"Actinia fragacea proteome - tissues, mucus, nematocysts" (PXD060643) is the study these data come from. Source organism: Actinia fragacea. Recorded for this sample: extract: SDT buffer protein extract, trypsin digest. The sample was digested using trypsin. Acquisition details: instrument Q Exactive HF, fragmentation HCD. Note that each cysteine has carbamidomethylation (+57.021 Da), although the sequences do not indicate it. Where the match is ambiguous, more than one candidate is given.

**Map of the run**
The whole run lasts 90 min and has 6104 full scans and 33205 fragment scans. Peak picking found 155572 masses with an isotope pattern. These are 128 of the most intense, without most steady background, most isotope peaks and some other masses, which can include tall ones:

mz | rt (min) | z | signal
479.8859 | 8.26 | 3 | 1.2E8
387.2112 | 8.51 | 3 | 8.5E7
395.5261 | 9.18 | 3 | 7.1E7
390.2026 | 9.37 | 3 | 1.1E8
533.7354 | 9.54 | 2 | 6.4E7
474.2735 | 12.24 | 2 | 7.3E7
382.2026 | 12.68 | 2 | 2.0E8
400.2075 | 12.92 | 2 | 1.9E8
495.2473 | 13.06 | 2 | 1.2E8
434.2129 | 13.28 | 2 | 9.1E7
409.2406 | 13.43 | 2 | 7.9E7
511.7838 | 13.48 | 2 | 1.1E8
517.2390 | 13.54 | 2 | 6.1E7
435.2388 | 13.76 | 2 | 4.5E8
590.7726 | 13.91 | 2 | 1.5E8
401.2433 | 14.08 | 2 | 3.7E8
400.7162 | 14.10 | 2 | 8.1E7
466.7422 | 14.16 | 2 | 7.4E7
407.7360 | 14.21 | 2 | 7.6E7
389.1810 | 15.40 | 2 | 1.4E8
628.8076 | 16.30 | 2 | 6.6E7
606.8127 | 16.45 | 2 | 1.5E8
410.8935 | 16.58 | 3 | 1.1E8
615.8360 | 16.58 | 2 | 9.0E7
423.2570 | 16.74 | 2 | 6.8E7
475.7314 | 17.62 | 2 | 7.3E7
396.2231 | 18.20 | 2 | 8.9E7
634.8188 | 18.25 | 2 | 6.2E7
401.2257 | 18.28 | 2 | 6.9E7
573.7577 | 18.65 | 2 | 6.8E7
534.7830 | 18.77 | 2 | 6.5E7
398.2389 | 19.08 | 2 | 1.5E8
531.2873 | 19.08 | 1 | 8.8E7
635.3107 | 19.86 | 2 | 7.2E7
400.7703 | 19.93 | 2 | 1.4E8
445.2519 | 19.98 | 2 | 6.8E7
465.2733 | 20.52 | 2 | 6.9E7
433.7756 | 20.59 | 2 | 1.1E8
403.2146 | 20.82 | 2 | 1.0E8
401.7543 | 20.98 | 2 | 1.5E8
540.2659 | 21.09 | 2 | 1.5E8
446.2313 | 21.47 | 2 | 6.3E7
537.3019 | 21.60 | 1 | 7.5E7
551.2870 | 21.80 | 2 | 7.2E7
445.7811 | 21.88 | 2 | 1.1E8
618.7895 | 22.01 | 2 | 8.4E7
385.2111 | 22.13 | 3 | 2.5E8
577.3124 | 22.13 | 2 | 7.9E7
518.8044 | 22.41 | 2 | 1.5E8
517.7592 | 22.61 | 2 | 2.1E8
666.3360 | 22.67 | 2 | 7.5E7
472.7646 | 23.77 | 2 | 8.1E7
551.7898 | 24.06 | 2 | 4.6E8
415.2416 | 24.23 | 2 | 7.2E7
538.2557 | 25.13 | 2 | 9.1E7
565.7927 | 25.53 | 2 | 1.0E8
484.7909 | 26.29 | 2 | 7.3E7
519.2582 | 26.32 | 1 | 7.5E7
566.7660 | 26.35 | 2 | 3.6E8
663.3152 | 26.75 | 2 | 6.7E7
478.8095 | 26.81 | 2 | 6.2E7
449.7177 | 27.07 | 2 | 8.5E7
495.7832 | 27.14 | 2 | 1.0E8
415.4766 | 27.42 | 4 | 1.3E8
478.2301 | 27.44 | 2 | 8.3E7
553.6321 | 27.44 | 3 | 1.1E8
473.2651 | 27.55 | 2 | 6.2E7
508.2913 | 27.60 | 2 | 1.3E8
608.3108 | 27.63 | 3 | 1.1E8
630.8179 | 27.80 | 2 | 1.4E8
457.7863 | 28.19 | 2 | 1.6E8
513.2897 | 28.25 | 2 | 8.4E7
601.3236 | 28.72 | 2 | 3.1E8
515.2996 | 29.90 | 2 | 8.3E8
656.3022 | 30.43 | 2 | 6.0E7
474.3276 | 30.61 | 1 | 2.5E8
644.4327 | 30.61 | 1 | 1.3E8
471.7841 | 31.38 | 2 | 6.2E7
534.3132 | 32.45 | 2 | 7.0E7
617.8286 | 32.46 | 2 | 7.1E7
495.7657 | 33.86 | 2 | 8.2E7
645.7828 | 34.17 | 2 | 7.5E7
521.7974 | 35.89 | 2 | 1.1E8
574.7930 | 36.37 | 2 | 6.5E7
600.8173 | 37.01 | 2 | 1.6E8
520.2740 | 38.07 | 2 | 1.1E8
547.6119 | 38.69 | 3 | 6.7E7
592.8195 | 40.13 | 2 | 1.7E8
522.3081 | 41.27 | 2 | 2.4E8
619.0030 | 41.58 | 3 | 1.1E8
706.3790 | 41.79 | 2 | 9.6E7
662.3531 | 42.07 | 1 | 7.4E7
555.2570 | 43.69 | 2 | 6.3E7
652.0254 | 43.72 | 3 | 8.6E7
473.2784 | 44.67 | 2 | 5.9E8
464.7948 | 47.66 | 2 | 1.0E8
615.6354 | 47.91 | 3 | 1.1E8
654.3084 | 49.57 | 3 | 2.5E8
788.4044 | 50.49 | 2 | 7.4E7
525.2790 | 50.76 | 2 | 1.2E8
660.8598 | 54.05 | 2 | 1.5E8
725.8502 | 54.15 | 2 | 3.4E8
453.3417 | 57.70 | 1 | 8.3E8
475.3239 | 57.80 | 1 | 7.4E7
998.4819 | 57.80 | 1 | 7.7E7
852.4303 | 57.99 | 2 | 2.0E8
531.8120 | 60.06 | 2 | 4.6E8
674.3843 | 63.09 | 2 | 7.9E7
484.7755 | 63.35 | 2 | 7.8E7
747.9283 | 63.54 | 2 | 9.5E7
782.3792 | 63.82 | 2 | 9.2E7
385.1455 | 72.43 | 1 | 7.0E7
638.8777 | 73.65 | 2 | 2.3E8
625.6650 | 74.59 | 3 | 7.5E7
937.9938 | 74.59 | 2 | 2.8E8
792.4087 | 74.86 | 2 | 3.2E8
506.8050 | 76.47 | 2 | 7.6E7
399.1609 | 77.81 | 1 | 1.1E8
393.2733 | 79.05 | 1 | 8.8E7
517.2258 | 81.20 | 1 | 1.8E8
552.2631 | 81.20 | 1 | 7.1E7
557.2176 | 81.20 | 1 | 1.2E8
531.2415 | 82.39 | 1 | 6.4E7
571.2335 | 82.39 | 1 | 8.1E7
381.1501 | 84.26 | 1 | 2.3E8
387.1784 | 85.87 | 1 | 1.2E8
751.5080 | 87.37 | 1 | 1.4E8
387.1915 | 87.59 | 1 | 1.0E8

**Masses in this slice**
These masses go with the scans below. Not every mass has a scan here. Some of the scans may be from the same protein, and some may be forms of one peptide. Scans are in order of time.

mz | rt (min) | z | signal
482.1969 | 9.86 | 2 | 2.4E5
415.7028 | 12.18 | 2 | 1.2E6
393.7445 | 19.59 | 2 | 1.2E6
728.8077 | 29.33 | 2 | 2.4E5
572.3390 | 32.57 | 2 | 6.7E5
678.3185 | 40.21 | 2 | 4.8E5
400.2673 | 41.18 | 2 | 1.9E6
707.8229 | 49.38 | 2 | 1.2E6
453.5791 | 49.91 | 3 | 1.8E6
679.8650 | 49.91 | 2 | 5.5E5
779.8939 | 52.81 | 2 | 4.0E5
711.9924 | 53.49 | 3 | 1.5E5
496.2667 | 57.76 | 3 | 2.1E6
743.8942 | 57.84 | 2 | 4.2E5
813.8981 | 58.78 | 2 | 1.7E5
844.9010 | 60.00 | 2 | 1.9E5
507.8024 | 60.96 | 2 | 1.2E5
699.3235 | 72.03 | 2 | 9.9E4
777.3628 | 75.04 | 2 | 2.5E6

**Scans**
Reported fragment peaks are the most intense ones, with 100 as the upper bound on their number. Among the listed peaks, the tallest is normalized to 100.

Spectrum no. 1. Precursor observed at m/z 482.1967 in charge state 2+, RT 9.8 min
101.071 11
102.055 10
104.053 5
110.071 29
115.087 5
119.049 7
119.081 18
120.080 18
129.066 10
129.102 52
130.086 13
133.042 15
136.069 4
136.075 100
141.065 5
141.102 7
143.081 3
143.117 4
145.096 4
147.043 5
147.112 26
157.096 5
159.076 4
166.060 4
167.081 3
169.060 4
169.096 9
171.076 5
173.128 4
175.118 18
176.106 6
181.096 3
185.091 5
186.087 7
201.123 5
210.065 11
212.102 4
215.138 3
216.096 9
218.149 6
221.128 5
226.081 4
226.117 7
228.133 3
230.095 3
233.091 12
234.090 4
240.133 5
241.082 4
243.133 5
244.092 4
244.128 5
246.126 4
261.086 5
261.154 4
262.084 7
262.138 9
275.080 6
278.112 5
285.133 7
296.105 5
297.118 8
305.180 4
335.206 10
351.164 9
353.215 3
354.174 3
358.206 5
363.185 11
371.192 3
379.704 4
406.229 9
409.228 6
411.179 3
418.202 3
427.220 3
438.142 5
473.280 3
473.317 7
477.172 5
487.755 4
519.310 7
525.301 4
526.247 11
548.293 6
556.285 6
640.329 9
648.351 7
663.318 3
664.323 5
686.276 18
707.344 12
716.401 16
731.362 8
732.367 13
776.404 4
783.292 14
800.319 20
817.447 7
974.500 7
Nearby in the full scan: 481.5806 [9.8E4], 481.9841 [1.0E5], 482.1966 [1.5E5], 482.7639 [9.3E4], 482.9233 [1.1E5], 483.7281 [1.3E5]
Hits:
* YNCYTDK: 99%
Protein: Uncharacterized protein LOC116302910 (LOC116302910, A0A6P8INU6, Actinia tenebrosa)
What each peak is: 129.102 [y1-H2O], 130.086 [y1-NH3], 133.042 [imm. C(cam)], 136.075 [imm. Y], 147.112 [y1], 244.128 [y2-H2O], 261.086 [b2-NH3], 262.138 [y2], 278.112 [b2], 363.185 [y3], 438.142 [b3], 526.247 [y4], 686.276 [y5], 783.292 [y6-NH3], 800.319 [y6]

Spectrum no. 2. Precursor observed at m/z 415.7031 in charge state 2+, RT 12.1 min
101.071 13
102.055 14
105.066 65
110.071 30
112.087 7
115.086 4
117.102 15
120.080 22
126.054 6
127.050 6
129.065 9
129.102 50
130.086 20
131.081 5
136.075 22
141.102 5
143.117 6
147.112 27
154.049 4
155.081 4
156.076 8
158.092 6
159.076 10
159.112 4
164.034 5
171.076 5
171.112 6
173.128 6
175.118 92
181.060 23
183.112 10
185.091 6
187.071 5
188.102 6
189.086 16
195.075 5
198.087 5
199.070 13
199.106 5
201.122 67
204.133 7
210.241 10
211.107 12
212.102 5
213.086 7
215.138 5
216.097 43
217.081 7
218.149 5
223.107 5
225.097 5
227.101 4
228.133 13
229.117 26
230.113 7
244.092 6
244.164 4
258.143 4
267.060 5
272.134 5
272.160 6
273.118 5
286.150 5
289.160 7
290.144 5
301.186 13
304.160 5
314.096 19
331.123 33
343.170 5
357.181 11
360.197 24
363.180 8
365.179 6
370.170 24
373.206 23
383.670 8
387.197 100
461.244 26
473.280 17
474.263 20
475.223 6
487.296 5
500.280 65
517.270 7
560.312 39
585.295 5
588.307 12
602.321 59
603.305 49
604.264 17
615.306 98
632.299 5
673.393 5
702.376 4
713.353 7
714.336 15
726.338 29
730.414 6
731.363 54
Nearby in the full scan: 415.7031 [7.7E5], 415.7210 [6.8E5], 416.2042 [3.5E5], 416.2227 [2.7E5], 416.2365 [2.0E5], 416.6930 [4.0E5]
Hits:
* SQDIPDR: 98%
Protein: THO complex subunit 4-like (LOC116299518, A0A6P8I7P6, Actinia tenebrosa)
What each peak is: 101.071 [imm. Q], 112.087 [imm. R-NH3], 158.092 [y1-NH3], 175.118 [y1], 188.102 [a2], 198.087 [b2-H2O], 199.070 [b2-NH3], 216.097 [b2], 272.134 [y2-H2O], 273.118 [y2-NH3], 290.144 [y2], 314.096 [b3-NH3], 331.123 [b3], 363.180 [y6-H2O++], 370.170 [y3-NH3], 387.197 [y3], 500.280 [y4], 615.306 [y5], 726.338 [y6-NH3]

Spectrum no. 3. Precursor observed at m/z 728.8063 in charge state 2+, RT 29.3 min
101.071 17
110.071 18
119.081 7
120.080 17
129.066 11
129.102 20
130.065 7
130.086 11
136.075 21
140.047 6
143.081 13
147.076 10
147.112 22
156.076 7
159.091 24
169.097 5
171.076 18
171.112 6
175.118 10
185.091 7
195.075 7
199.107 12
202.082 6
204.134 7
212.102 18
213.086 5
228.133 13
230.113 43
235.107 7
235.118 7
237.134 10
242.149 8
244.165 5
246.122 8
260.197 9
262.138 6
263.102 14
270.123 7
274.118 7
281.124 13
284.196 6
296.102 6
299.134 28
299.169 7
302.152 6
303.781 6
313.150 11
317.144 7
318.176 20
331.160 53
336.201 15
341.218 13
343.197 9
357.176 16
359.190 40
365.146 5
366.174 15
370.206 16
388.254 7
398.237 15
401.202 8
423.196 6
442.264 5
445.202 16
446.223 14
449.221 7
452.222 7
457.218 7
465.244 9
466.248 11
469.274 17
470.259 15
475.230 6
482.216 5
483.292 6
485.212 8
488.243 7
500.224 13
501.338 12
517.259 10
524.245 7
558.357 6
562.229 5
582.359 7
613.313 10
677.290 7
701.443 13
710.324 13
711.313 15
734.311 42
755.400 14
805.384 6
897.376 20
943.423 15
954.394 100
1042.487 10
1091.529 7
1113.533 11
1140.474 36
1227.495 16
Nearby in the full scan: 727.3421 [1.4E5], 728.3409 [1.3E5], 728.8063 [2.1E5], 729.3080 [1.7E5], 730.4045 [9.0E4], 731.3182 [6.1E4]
Hits:
* GATSWGYGCASPDK: 99%
Protein: Anionic trypsin-1-like (LOC116304396, A0A6P8IUY3, Actinia tenebrosa)
What each peak is: 101.071 [a2], 129.066 [b2], 129.102 [y1-H2O], 130.086 [y1-NH3], 136.075 [imm. Y], 147.112 [y1], 159.091 [imm. W], 212.102 [b3-H2O], 230.113 [b3], 262.138 [y2], 299.134 [b4-H2O], 317.144 [b4], 359.190 [y3], 446.223 [y4], 485.212 [b5-H2O], 517.259 [y5], 562.229 [y10-NH3++], 677.290 [y6], 734.311 [y7], 897.376 [y8], 954.394 [y9], 1140.474 [y10], 1227.495 [y11]

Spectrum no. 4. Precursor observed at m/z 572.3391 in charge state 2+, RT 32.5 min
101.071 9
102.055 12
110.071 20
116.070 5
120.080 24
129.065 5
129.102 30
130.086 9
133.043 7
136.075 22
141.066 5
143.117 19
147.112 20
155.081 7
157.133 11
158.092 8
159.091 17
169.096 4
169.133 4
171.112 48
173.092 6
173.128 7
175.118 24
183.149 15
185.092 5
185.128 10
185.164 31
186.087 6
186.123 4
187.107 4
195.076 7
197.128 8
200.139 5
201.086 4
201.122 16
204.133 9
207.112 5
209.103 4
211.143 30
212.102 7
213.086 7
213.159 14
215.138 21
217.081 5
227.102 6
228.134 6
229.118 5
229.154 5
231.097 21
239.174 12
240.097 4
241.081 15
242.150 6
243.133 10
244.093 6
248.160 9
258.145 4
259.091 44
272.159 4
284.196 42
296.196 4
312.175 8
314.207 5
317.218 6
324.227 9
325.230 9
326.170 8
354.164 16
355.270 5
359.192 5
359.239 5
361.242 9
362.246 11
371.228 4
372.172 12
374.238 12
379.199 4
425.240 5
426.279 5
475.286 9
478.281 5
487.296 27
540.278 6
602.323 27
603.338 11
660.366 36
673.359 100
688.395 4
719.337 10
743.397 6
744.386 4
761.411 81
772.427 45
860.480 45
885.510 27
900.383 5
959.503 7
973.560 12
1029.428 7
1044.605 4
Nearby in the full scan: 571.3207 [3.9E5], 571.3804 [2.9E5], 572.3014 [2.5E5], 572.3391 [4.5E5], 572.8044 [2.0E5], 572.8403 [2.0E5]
Hits:
* VAIVTGGATGLGK: 99%
Protein: Peroxisomal trans-2-enoyl-CoA reductase (LOC116296697, A0A6P8I7F3, Actinia tenebrosa)
What each peak is: 129.102 [y1-H2O], 130.086 [y1-NH3], 143.117 [a2], 147.112 [y1], 171.112 [b2], 186.087 [internal GGA], 186.123 [y2-H2O], 187.107 [y2-NH3], 204.133 [y2], 228.134 [internal GLG], 258.145 [internal VTG], 272.159 [internal TGL], 284.196 [b3], 296.196 [internal IVT-H2O], 314.207 [internal IVT], 317.218 [y3], 371.228 [internal IVTG], 374.238 [y4], 475.286 [y5], 478.281 [y11-H2O++], 603.338 [y7], 660.366 [y8], 743.397 [y9-H2O], 744.386 [y9-NH3], 761.411 [y9], 860.480 [y10], 973.560 [y11], 1044.605 [y12]

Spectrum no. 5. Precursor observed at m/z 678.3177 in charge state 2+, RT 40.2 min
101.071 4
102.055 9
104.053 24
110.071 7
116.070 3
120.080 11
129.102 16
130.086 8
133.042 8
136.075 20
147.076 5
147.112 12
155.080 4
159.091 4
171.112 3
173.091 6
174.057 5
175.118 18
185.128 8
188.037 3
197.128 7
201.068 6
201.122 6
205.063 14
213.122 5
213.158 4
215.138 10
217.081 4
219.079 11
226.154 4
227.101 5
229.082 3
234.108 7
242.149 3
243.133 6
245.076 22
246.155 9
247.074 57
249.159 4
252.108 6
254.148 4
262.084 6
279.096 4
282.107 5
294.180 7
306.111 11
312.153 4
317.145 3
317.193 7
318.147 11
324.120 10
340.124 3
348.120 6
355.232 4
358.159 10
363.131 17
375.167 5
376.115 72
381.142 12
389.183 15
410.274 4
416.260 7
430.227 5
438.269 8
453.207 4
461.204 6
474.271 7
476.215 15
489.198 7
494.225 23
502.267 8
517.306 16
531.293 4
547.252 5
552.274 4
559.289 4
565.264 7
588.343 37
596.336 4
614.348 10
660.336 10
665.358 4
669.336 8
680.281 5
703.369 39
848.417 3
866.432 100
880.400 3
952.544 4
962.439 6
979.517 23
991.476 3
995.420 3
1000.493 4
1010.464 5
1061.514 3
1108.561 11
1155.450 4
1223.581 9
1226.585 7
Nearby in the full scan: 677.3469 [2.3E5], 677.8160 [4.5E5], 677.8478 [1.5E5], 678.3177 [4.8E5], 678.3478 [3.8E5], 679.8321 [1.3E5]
Hits:
* MDEIYDATVAAR at M+1: 99%
Protein: Uncharacterized protein LOC116302910 (LOC116302910, A0A6P8INU6, Actinia tenebrosa)
What each peak is: 102.055 [imm. E], 104.053 [imm. M], 136.075 [imm. Y], 155.080 [internal AT-H2O], 171.112 [internal VA], 173.091 [internal AT], 175.118 [y1], 201.122 [internal TV], 215.138 [internal EI-CO], 217.081 [internal DE-CO], 219.079 [a2], 242.149 [internal VAA], 243.133 [internal EI], 245.076 [internal DE], 246.155 [y2], 247.074 [b2], 279.096 [internal YD], 317.193 [y3], 348.120 [a3], 358.159 [internal DEI], 376.115 [b3], 416.260 [y4], 461.204 [a4], 489.198 [b4], 517.306 [y5], 588.343 [y6], 703.369 [y7], 848.417 [y8-H2O], 866.432 [y8], 979.517 [y9], 1108.561 [y10], 1223.581 [y11]

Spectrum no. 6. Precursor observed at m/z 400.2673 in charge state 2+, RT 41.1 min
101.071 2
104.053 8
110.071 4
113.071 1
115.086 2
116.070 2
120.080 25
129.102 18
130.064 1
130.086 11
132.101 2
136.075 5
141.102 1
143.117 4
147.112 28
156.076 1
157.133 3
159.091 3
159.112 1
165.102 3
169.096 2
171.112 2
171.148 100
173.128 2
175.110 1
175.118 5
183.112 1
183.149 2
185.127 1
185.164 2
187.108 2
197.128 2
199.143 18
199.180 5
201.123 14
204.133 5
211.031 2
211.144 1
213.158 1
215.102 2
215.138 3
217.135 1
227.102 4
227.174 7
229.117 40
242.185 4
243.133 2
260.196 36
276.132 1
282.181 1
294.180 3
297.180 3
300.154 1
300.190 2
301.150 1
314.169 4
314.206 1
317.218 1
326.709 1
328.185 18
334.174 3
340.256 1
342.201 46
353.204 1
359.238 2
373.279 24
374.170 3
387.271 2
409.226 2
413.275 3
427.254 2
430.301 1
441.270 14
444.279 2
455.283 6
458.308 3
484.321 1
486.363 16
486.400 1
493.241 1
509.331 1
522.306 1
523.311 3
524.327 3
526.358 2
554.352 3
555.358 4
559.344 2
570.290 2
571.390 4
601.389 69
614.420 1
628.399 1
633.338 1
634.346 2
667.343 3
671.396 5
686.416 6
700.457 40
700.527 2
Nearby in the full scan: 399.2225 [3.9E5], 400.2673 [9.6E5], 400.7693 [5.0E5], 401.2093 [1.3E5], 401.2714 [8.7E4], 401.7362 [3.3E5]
Hits:
* VVDILLK: 99%
Protein: Uncharacterized protein LOC116302910 (LOC116302910, A0A6P8INU6, Actinia tenebrosa)
What each peak is: 129.102 [y1-H2O], 130.086 [y1-NH3], 147.112 [y1], 171.148 [a2], 187.108 [internal VD-CO], 199.143 [b2], 199.180 [internal IL-CO], 201.123 [internal DI-CO], 215.102 [internal VD], 227.174 [internal IL], 229.117 [internal DI], 242.185 [y2-H2O], 260.196 [y2], 314.169 [b3], 328.185 [internal VDI], 340.256 [internal ILL], 342.201 [internal DIL], 373.279 [y3], 427.254 [b4], 441.270 [internal VDIL], 455.283 [internal DILL], 486.363 [y4], 601.389 [y5], 700.457 [y6]

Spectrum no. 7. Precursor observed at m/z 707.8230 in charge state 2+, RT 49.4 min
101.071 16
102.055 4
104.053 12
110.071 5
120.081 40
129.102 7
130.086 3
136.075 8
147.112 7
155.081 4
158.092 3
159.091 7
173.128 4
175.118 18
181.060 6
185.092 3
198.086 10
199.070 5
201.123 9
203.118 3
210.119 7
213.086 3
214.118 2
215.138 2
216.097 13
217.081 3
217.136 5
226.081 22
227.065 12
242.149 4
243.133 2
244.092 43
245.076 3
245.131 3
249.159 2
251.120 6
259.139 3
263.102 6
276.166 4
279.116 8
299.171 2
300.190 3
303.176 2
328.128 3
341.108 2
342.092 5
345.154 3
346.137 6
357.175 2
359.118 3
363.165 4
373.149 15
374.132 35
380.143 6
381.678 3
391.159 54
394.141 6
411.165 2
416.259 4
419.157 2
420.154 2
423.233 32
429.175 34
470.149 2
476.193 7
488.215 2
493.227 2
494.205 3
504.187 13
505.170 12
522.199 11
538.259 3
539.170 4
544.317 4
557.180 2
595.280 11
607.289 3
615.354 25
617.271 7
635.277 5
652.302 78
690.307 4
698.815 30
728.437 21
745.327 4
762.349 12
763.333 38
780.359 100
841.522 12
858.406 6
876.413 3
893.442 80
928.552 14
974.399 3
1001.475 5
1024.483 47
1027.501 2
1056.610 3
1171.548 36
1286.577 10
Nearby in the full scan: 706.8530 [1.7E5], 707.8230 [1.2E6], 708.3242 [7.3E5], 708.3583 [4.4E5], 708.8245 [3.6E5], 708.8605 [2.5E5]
Hits:
* QDFMIQGGDFTR: 99%
Protein: Peptidyl-prolyl cis-trans isomerase (LOC116286992, A0A6P8HAF1, Actinia tenebrosa)
What each peak is: 101.071 [a1], 104.053 [imm. M], 120.081 [imm. F], 158.092 [y1-NH3], 175.118 [y1], 216.097 [a2], 217.136 [internal MI-CO], 226.081 [b2-H2O], 227.065 [b2-NH3], 242.149 [internal IQ], 244.092 [b2], 245.131 [internal MI], 251.120 [internal FM-CO], 259.139 [y2-NH3], 263.102 [internal DF], 276.166 [y2], 279.116 [internal FM], 299.171 [internal IQG], 363.165 [a3], 373.149 [b3-H2O], 374.132 [b3-NH3], 381.678 [y7-H2O++], 391.159 [b3], 394.141 [internal DFM], 423.233 [y3], 494.205 [a4], 504.187 [b4-H2O], 505.170 [b4-NH3], 522.199 [b4], 538.259 [y4], 595.280 [y5], 607.289 [a5], 617.271 [b5-H2O], 635.277 [b5], 652.302 [y6], 698.815 [precursor-H2O++], 745.327 [b6-H2O], 762.349 [y7-H2O], 763.333 [b6], 780.359 [y7], 876.413 [y8-NH3], 893.442 [y8], 974.399 [b9-H2O], 1024.483 [y9], 1171.548 [y10], 1286.577 [y11]

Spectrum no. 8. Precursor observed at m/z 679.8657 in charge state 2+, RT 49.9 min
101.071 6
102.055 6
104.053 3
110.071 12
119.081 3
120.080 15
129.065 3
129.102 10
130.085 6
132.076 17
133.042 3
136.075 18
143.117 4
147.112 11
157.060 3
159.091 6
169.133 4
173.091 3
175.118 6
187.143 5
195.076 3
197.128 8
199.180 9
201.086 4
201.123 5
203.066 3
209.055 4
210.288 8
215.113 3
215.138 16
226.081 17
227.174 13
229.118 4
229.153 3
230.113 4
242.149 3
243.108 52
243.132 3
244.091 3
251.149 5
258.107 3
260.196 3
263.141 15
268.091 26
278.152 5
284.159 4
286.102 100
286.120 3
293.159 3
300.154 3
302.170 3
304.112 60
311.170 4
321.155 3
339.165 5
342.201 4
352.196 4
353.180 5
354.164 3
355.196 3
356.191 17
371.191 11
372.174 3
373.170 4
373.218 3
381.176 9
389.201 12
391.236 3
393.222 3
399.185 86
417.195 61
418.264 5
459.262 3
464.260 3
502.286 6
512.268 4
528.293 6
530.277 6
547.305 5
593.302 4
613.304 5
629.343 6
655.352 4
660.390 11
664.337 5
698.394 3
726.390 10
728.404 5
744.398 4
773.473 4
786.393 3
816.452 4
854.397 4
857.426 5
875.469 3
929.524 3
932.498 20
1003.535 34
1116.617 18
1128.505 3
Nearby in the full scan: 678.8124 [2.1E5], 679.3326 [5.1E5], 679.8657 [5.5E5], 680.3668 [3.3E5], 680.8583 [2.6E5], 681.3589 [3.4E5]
Hits:
* NQIAGFVTHLMK: 99%
Protein: Small ribosomal subunit protein eS17 (LOC116303643, A0A6P8IRT2, Actinia tenebrosa)
What each peak is: 101.071 [imm. Q], 104.053 [imm. M], 110.071 [imm. H], 120.080 [imm. F], 129.102 [y1-H2O], 130.085 [y1-NH3], 147.112 [y1], 215.113 [a2], 226.081 [b2-NH3], 242.149 [internal IAG], 243.108 [b2], 278.152 [y2], 339.165 [b3-NH3], 352.196 [internal THL], 356.191 [b3], 391.236 [y3], 528.293 [y4], 613.304 [b6-H2O], 629.343 [y5], 728.404 [y6], 875.469 [y7], 932.498 [y8], 1003.535 [y9], 1116.617 [y10]

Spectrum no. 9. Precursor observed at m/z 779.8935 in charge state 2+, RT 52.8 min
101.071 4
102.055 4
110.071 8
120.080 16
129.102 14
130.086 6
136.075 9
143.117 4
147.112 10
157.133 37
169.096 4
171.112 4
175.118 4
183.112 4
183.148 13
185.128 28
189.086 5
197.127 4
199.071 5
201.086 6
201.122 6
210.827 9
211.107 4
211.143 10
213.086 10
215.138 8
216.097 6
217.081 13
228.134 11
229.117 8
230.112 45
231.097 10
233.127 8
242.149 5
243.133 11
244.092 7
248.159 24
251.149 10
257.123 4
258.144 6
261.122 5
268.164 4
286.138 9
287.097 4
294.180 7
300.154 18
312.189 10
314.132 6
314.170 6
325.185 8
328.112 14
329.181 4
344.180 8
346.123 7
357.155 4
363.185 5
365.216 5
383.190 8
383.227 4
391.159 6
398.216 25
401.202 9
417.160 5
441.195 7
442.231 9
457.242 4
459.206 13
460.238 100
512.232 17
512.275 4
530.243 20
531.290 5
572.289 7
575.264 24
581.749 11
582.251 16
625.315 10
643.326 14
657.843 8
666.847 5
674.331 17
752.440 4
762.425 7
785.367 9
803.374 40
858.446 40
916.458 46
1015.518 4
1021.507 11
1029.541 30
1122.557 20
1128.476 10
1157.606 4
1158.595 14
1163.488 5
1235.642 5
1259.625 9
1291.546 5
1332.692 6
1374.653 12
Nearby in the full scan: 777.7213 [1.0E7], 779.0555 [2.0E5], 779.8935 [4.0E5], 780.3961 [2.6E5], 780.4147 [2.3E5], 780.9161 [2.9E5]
Hits:
* ALDTELIEVDPDTK: 99%
Protein: Small ribosomal subunit protein eS17 (LOC116303643, A0A6P8IRT2, Actinia tenebrosa)
What each peak is: 102.055 [imm. E], 129.102 [y1-H2O], 130.086 [y1-NH3], 147.112 [y1], 157.133 [a2], 185.128 [b2], 189.086 [internal DT-CO], 199.071 [internal DT-H2O], 201.122 [internal LD-CO], 213.086 [internal DP], 215.138 [internal EL-CO], 217.081 [internal DT], 229.117 [internal LD], 231.097 [internal TE], 243.133 [internal EL], 248.159 [y2], 300.154 [b3], 314.132 [internal PDT], 328.112 [internal DPD], 344.180 [internal TEL], 346.123 [internal DTE], 363.185 [y3], 383.190 [b4-H2O], 401.202 [b4], 441.195 [internal EVDP], 442.231 [y4-H2O], 459.206 [internal LDTE], 460.238 [y4], 512.232 [b5-H2O], 530.243 [b5], 575.264 [y5], 625.315 [b6-H2O], 643.326 [b6], 674.331 [y6], 785.367 [y7-H2O], 803.374 [y7], 916.458 [y8], 1029.541 [y9], 1259.625 [y11], 1374.653 [y12]

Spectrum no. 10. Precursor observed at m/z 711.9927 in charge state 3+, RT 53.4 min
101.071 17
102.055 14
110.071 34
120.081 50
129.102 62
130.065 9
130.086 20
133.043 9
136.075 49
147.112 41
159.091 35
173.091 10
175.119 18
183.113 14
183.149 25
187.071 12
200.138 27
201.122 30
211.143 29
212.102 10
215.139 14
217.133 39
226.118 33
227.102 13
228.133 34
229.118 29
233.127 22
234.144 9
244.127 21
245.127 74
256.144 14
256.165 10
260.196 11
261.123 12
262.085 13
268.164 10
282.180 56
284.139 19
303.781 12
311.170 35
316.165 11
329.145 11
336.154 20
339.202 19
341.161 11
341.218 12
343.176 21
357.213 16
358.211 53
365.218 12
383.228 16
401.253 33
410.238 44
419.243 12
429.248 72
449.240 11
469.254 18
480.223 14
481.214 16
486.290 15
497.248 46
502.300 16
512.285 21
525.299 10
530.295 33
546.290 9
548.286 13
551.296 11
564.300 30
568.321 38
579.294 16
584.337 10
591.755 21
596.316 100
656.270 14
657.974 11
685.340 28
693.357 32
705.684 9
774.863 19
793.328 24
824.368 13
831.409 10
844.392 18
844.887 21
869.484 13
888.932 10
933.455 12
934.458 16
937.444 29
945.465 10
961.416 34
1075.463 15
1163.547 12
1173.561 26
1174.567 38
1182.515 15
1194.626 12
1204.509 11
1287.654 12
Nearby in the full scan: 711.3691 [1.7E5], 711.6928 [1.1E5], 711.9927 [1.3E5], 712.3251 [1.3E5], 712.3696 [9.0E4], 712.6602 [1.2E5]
Hits:
* YPWGVVEVENPAHCDFSK: 99%
Protein: Septin (LOC116289656, A0A6P8HII8, Actinia tenebrosa)
What each peak is: 102.055 [imm. E], 110.071 [imm. H], 120.081 [imm. F], 129.102 [y1-H2O], 130.086 [y1-NH3], 133.043 [imm. C(cam)], 136.075 [imm. Y], 147.112 [y1], 159.091 [imm. W], 233.127 [a2], 234.144 [y2], 256.165 [internal GVV], 261.123 [b2], 341.161 [internal PWG], 343.176 [internal WGV], 481.214 [y8++], 656.270 [y5], 793.328 [y6], 831.409 [b7], 844.392 [y15++], 844.887 [y15++ M+1], 937.444 [y16++], 961.416 [y8], 1075.463 [y9], 1173.561 [b10], 1204.509 [y10]

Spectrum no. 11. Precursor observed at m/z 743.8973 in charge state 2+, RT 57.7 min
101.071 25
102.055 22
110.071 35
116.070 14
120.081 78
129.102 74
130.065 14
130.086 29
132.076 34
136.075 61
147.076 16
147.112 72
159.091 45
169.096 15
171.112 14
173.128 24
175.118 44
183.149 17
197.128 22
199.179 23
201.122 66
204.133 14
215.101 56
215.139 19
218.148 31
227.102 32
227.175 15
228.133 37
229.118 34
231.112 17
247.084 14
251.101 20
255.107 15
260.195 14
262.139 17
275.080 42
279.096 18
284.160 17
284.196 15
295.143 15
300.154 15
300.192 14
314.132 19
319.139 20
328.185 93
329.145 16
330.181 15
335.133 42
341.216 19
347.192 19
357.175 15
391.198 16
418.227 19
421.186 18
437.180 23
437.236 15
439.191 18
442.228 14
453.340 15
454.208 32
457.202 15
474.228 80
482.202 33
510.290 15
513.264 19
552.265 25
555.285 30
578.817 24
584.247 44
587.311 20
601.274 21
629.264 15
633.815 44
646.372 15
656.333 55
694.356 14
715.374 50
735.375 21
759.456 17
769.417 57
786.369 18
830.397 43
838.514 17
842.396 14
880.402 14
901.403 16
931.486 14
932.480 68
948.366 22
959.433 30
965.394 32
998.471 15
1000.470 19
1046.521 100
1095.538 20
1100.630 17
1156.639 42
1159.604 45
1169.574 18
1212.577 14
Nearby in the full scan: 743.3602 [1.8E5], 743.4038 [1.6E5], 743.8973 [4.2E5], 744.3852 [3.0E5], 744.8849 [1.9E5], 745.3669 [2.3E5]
Hits:
* VDLLNYITHAEAK: 99%
Protein: Cystathionine beta-synthase (LOC116305218, A0A6P8IUH2, Actinia tenebrosa)
What each peak is: 102.055 [imm. E], 110.071 [imm. H], 129.102 [y1-H2O], 130.086 [y1-NH3], 136.075 [imm. Y], 147.112 [y1], 201.122 [y2-NH3], 215.101 [b2], 218.148 [y2], 300.192 [a3], 328.185 [b3], 341.216 [internal LLN], 347.192 [y3], 391.198 [internal LNY], 418.227 [y4], 439.191 [internal THAE], 555.285 [y5], 656.333 [y6], 694.356 [y12++], 735.375 [precursor-NH3++], 769.417 [y7], 932.480 [y8], 1046.521 [y9], 1159.604 [y10]

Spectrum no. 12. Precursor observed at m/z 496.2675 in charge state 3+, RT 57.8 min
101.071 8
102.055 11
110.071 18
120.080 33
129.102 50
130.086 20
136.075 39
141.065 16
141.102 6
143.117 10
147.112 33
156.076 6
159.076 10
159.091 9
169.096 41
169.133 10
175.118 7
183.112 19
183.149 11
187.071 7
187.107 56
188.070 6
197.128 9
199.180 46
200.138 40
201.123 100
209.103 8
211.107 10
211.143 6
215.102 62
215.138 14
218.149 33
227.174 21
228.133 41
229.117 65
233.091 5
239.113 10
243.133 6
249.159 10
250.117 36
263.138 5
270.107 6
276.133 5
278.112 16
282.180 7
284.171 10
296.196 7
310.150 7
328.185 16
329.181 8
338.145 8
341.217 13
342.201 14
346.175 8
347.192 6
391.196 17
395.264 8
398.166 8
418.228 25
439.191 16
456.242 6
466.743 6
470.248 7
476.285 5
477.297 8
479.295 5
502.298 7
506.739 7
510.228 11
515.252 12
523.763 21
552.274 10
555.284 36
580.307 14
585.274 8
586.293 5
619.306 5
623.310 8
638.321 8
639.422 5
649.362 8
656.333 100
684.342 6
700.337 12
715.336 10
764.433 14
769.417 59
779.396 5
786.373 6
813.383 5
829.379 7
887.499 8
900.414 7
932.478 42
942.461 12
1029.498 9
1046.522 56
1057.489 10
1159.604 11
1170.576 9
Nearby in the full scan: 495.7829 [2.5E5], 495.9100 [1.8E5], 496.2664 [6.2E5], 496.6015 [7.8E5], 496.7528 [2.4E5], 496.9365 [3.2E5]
The same neutral mass as scan 11, at another charge and at about the same time. Recurring here: that scan's y3, y4, y5, y6, y7, y8, y9 and y10.
Hits:
* VDLLNYITHAEAK: 99%
Protein: Cystathionine beta-synthase (LOC116305218, A0A6P8IUH2, Actinia tenebrosa)
What each peak is: 102.055 [imm. E], 110.071 [imm. H], 129.102 [y1-H2O], 130.086 [y1-NH3], 136.075 [imm. Y], 147.112 [y1], 187.107 [a2], 197.128 [internal IT-H2O], 199.180 [internal LL-CO], 200.138 [y2-H2O], 201.123 [y2-NH3], 209.103 [internal HA], 215.102 [b2], 215.138 [internal IT], 218.149 [y2], 227.174 [internal LL], 228.133 [internal LN], 229.117 [internal DL], 239.113 [internal TH], 250.117 [internal NY-CO], 278.112 [internal NY], 310.150 [internal THA], 328.185 [b3], 329.181 [y3-H2O], 338.145 [internal HAE], 341.217 [internal LLN], 342.201 [internal DLL], 347.192 [y3], 391.196 [internal LNY], 418.228 [y4], 439.191 [internal THAE], 456.242 [internal DLLN], 466.743 [y8++], 515.252 [y9-NH3++], 523.763 [y9++], 555.284 [y5], 580.307 [y10++], 638.321 [y6-H2O], 656.333 [y6], 769.417 [y7], 932.478 [y8], 1029.498 [y9-NH3], 1046.522 [y9], 1159.604 [y10]

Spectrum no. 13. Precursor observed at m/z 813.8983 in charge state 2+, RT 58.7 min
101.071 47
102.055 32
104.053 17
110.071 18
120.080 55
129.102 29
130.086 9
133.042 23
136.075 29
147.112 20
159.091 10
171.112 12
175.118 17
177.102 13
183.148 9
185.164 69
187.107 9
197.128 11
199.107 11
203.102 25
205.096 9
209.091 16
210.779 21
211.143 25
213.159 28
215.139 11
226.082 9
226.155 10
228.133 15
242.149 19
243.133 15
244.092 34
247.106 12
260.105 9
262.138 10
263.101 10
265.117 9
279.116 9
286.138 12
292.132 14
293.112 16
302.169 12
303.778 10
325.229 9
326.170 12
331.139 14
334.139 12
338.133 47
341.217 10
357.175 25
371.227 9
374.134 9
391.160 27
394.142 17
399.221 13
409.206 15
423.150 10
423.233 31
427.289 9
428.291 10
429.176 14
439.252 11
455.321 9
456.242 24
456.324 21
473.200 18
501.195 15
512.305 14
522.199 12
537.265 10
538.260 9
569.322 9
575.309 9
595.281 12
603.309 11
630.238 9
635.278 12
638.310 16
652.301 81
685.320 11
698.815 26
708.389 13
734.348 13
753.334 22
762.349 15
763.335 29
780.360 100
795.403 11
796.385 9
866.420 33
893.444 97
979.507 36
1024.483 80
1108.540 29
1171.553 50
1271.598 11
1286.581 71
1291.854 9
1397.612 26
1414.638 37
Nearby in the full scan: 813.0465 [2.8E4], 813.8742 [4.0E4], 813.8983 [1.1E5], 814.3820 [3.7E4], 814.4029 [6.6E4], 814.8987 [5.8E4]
Compared with scan 7, this peptide measures about 212.15 Da heavier. Recurring here: scan 7's y4, y5, y6, y7, y8, y9, y10 and y11. Moved by the same mass: that scan's b2 to 456.242 (b4 here), b3 to 603.309 (b5 here), b4 to 734.348 (b6 here).
Hits:
* VIQDFMIQGGDFTR: 99%
Protein: Peptidyl-prolyl cis-trans isomerase (LOC116286992, A0A6P8HAF1, Actinia tenebrosa)
What each peak is: 101.071 [imm. Q], 104.053 [imm. M], 120.080 [imm. F], 175.118 [y1], 185.164 [a2], 213.159 [b2], 242.149 [internal IQ], 244.092 [internal QD], 263.101 [internal DF], 279.116 [internal FM], 341.217 [b3], 357.175 [internal IQD], 391.160 [internal QDF], 394.142 [internal DFM], 423.233 [y3], 456.242 [b4], 522.199 [internal QDFM], 538.260 [y4], 595.281 [y5], 603.309 [b5], 635.278 [y6-NH3], 652.301 [y6], 698.815 [y12-H2O++], 734.348 [b6], 762.349 [y7-H2O], 763.335 [y7-NH3], 780.360 [y7], 893.444 [y8], 1024.483 [y9], 1171.553 [y10], 1286.581 [y11], 1397.612 [y12-NH3], 1414.638 [y12]

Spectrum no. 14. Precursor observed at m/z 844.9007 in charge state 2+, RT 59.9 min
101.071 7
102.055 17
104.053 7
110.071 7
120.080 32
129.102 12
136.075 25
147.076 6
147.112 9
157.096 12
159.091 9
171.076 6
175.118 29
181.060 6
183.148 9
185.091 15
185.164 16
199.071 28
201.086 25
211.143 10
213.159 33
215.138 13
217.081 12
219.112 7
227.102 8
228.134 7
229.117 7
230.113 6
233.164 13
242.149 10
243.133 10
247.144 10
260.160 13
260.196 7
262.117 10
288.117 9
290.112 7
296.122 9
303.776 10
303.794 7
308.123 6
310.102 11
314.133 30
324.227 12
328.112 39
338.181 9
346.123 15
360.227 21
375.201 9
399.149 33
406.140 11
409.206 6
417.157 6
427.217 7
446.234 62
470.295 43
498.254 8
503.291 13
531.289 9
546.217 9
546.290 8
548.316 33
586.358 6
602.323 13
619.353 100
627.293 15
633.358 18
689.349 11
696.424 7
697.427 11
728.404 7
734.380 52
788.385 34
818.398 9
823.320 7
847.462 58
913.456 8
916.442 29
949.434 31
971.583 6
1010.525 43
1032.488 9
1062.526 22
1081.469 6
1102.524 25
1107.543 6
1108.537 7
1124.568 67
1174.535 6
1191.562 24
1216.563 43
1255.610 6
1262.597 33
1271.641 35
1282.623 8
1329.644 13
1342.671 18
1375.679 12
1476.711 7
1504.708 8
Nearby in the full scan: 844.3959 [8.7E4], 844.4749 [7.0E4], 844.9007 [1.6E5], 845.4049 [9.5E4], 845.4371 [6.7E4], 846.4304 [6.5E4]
Hits:
* SPELAEIMEADQLSR: 90%
Protein: Upstream activation factor subunit spp27-like (LOC116303548, A0A6P8IQ06, Actinia tenebrosa)
What each peak is: 101.071 [imm. Q], 102.055 [imm. E], 104.053 [imm. M], 157.096 [a2], 175.118 [y1], 185.091 [b2], 296.122 [b3-H2O], 314.133 [b3], 409.206 [b4-H2O], 427.217 [b4], 498.254 [b5], 503.291 [y4], 627.293 [b6], 689.349 [y6], 818.398 [y7], 949.434 [y8], 1062.526 [y9], 1174.535 [y10-NH3], 1191.562 [y10], 1262.597 [y11], 1375.679 [y12]

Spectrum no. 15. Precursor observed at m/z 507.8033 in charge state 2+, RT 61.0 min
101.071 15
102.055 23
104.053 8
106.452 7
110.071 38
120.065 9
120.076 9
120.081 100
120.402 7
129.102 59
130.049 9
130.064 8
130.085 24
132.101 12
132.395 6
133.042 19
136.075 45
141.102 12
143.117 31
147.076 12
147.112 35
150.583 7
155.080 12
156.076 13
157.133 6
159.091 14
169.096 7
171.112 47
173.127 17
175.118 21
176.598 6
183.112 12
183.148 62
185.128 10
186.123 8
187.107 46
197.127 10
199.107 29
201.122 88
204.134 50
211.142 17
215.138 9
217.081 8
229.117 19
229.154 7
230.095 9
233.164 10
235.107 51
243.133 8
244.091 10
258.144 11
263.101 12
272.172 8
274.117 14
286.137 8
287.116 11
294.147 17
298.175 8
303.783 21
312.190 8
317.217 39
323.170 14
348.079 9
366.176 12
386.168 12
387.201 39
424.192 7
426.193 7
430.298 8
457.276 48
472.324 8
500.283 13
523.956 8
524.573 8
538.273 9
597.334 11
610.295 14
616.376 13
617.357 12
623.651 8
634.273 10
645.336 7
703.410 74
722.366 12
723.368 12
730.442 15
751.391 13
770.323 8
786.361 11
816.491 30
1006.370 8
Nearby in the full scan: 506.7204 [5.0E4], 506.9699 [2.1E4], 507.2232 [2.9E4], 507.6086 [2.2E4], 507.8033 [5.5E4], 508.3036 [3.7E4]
Hits:
* TPISWLIGK: 99%
Protein: THAP domain-containing protein 4-like (LOC116291169, A0A6P8HNA9, Actinia tenebrosa)
What each peak is: 129.102 [y1-H2O], 130.085 [y1-NH3], 147.112 [y1], 159.091 [imm. W], 171.112 [a2], 186.123 [y2-H2O], 187.107 [y2-NH3], 199.107 [b2], 204.134 [y2], 298.175 [internal PIS], 312.190 [b3], 317.217 [y3], 387.201 [internal ISW], 430.298 [y4], 457.276 [y8++], 500.283 [internal ISWL], 597.334 [internal PISWL], 616.376 [y5], 703.410 [y6], 816.491 [y7]

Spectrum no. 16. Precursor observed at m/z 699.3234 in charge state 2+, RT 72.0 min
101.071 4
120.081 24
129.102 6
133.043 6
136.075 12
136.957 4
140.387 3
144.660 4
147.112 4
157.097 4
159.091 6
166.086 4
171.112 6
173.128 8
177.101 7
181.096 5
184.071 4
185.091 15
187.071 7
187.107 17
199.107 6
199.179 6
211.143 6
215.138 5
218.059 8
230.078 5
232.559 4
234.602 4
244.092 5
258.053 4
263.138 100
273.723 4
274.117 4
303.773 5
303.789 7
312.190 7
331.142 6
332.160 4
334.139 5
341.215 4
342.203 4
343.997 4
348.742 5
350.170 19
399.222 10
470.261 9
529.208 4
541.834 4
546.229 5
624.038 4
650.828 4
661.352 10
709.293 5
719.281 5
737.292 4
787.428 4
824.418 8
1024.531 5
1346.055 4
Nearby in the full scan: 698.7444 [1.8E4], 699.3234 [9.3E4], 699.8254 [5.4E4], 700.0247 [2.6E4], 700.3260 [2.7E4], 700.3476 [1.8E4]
Hits:
* GEGCGIYPTISPF: 99%
Protein: THAP domain-containing protein 4-like (LOC116291169, A0A6P8HNA9, Actinia tenebrosa)
What each peak is: 120.081 [imm. F], 133.043 [imm. C(cam)], 136.075 [imm. Y], 157.097 [internal SP-CO], 166.086 [y1], 171.112 [internal GI], 181.096 [internal PT-H2O], 185.091 [internal SP], 187.071 [b2], 199.107 [internal PT], 215.138 [internal TI], 218.059 [internal GC], 244.092 [b3], 263.138 [y2], 312.190 [internal PTI], 331.142 [internal CGI], 332.160 [y3-H2O], 350.170 [y3], 399.222 [internal PTIS], 661.352 [y6], 709.293 [a7], 719.281 [b7-H2O], 737.292 [b7], 824.418 [y7]

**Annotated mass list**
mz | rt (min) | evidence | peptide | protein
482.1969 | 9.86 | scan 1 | YNCYTDK | Uncharacterized protein LOC116302910 (A0A6P8INU6)
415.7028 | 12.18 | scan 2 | SQDIPDR | THO complex subunit 4-like (A0A6P8I7P6)
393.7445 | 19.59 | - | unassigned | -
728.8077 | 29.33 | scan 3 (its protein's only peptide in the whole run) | GATSWGYGCASPDK | Anionic trypsin-1-like (A0A6P8IUY3) (rests on one peptide)
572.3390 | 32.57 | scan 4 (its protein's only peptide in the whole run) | VAIVTGGATGLGK | Peroxisomal trans-2-enoyl-CoA reductase (A0A6P8I7F3) (rests on one peptide)
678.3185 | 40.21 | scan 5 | MDEIYDATVAAR at M+1 | Uncharacterized protein LOC116302910 (A0A6P8INU6)
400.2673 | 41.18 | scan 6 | VVDILLK | Uncharacterized protein LOC116302910 (A0A6P8INU6)
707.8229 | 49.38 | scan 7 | QDFMIQGGDFTR | Peptidyl-prolyl cis-trans isomerase (A0A6P8HAF1)
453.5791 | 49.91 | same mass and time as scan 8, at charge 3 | NQIAGFVTHLMK | Small ribosomal subunit protein eS17 (A0A6P8IRT2)
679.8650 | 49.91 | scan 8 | NQIAGFVTHLMK | Small ribosomal subunit protein eS17 (A0A6P8IRT2)
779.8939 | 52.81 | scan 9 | ALDTELIEVDPDTK | Small ribosomal subunit protein eS17 (A0A6P8IRT2)
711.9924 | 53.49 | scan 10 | YPWGVVEVENPAHCDFSK | Septin (A0A6P8HII8)
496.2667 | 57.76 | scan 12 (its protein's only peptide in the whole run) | VDLLNYITHAEAK | Cystathionine beta-synthase (A0A6P8IUH2) (rests on one peptide)
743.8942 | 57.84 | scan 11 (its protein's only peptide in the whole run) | VDLLNYITHAEAK | Cystathionine beta-synthase (A0A6P8IUH2) (rests on one peptide)
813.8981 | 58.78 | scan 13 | VIQDFMIQGGDFTR | Peptidyl-prolyl cis-trans isomerase (A0A6P8HAF1)
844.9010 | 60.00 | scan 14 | SPELAEIMEADQLSR | Upstream activation factor subunit spp27-like (A0A6P8IQ06)
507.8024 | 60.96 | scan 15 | TPISWLIGK | THAP domain-containing protein 4-like (A0A6P8HNA9)
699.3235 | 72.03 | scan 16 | GEGCGIYPTISPF | THAP domain-containing protein 4-like (A0A6P8HNA9)
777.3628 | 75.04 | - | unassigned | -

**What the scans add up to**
- Scans 1, 5 and 6: 3 peptides of Uncharacterized protein LOC116302910 (LOC116302910, A0A6P8INU6, Actinia tenebrosa). These scans cover residues 8-19, 104-110 and 214-220 of its 264 residues.
- Scans 7 and 13: 2 peptides of Peptidyl-prolyl cis-trans isomerase (LOC116286992, A0A6P8HAF1, Actinia tenebrosa). These scans cover residues 79-92 of its 204 residues.
- Scans 8 and 9: 2 peptides of Small ribosomal subunit protein eS17 (LOC116303643, A0A6P8IRT2, Actinia tenebrosa). These scans cover residues 48-59 and 90-103 of its 134 residues.
- Scans 15 and 16: 2 peptides of THAP domain-containing protein 4-like (LOC116291169, A0A6P8HNA9, Actinia tenebrosa). These scans cover residues 36-44 and 47-59 of its 190 residues.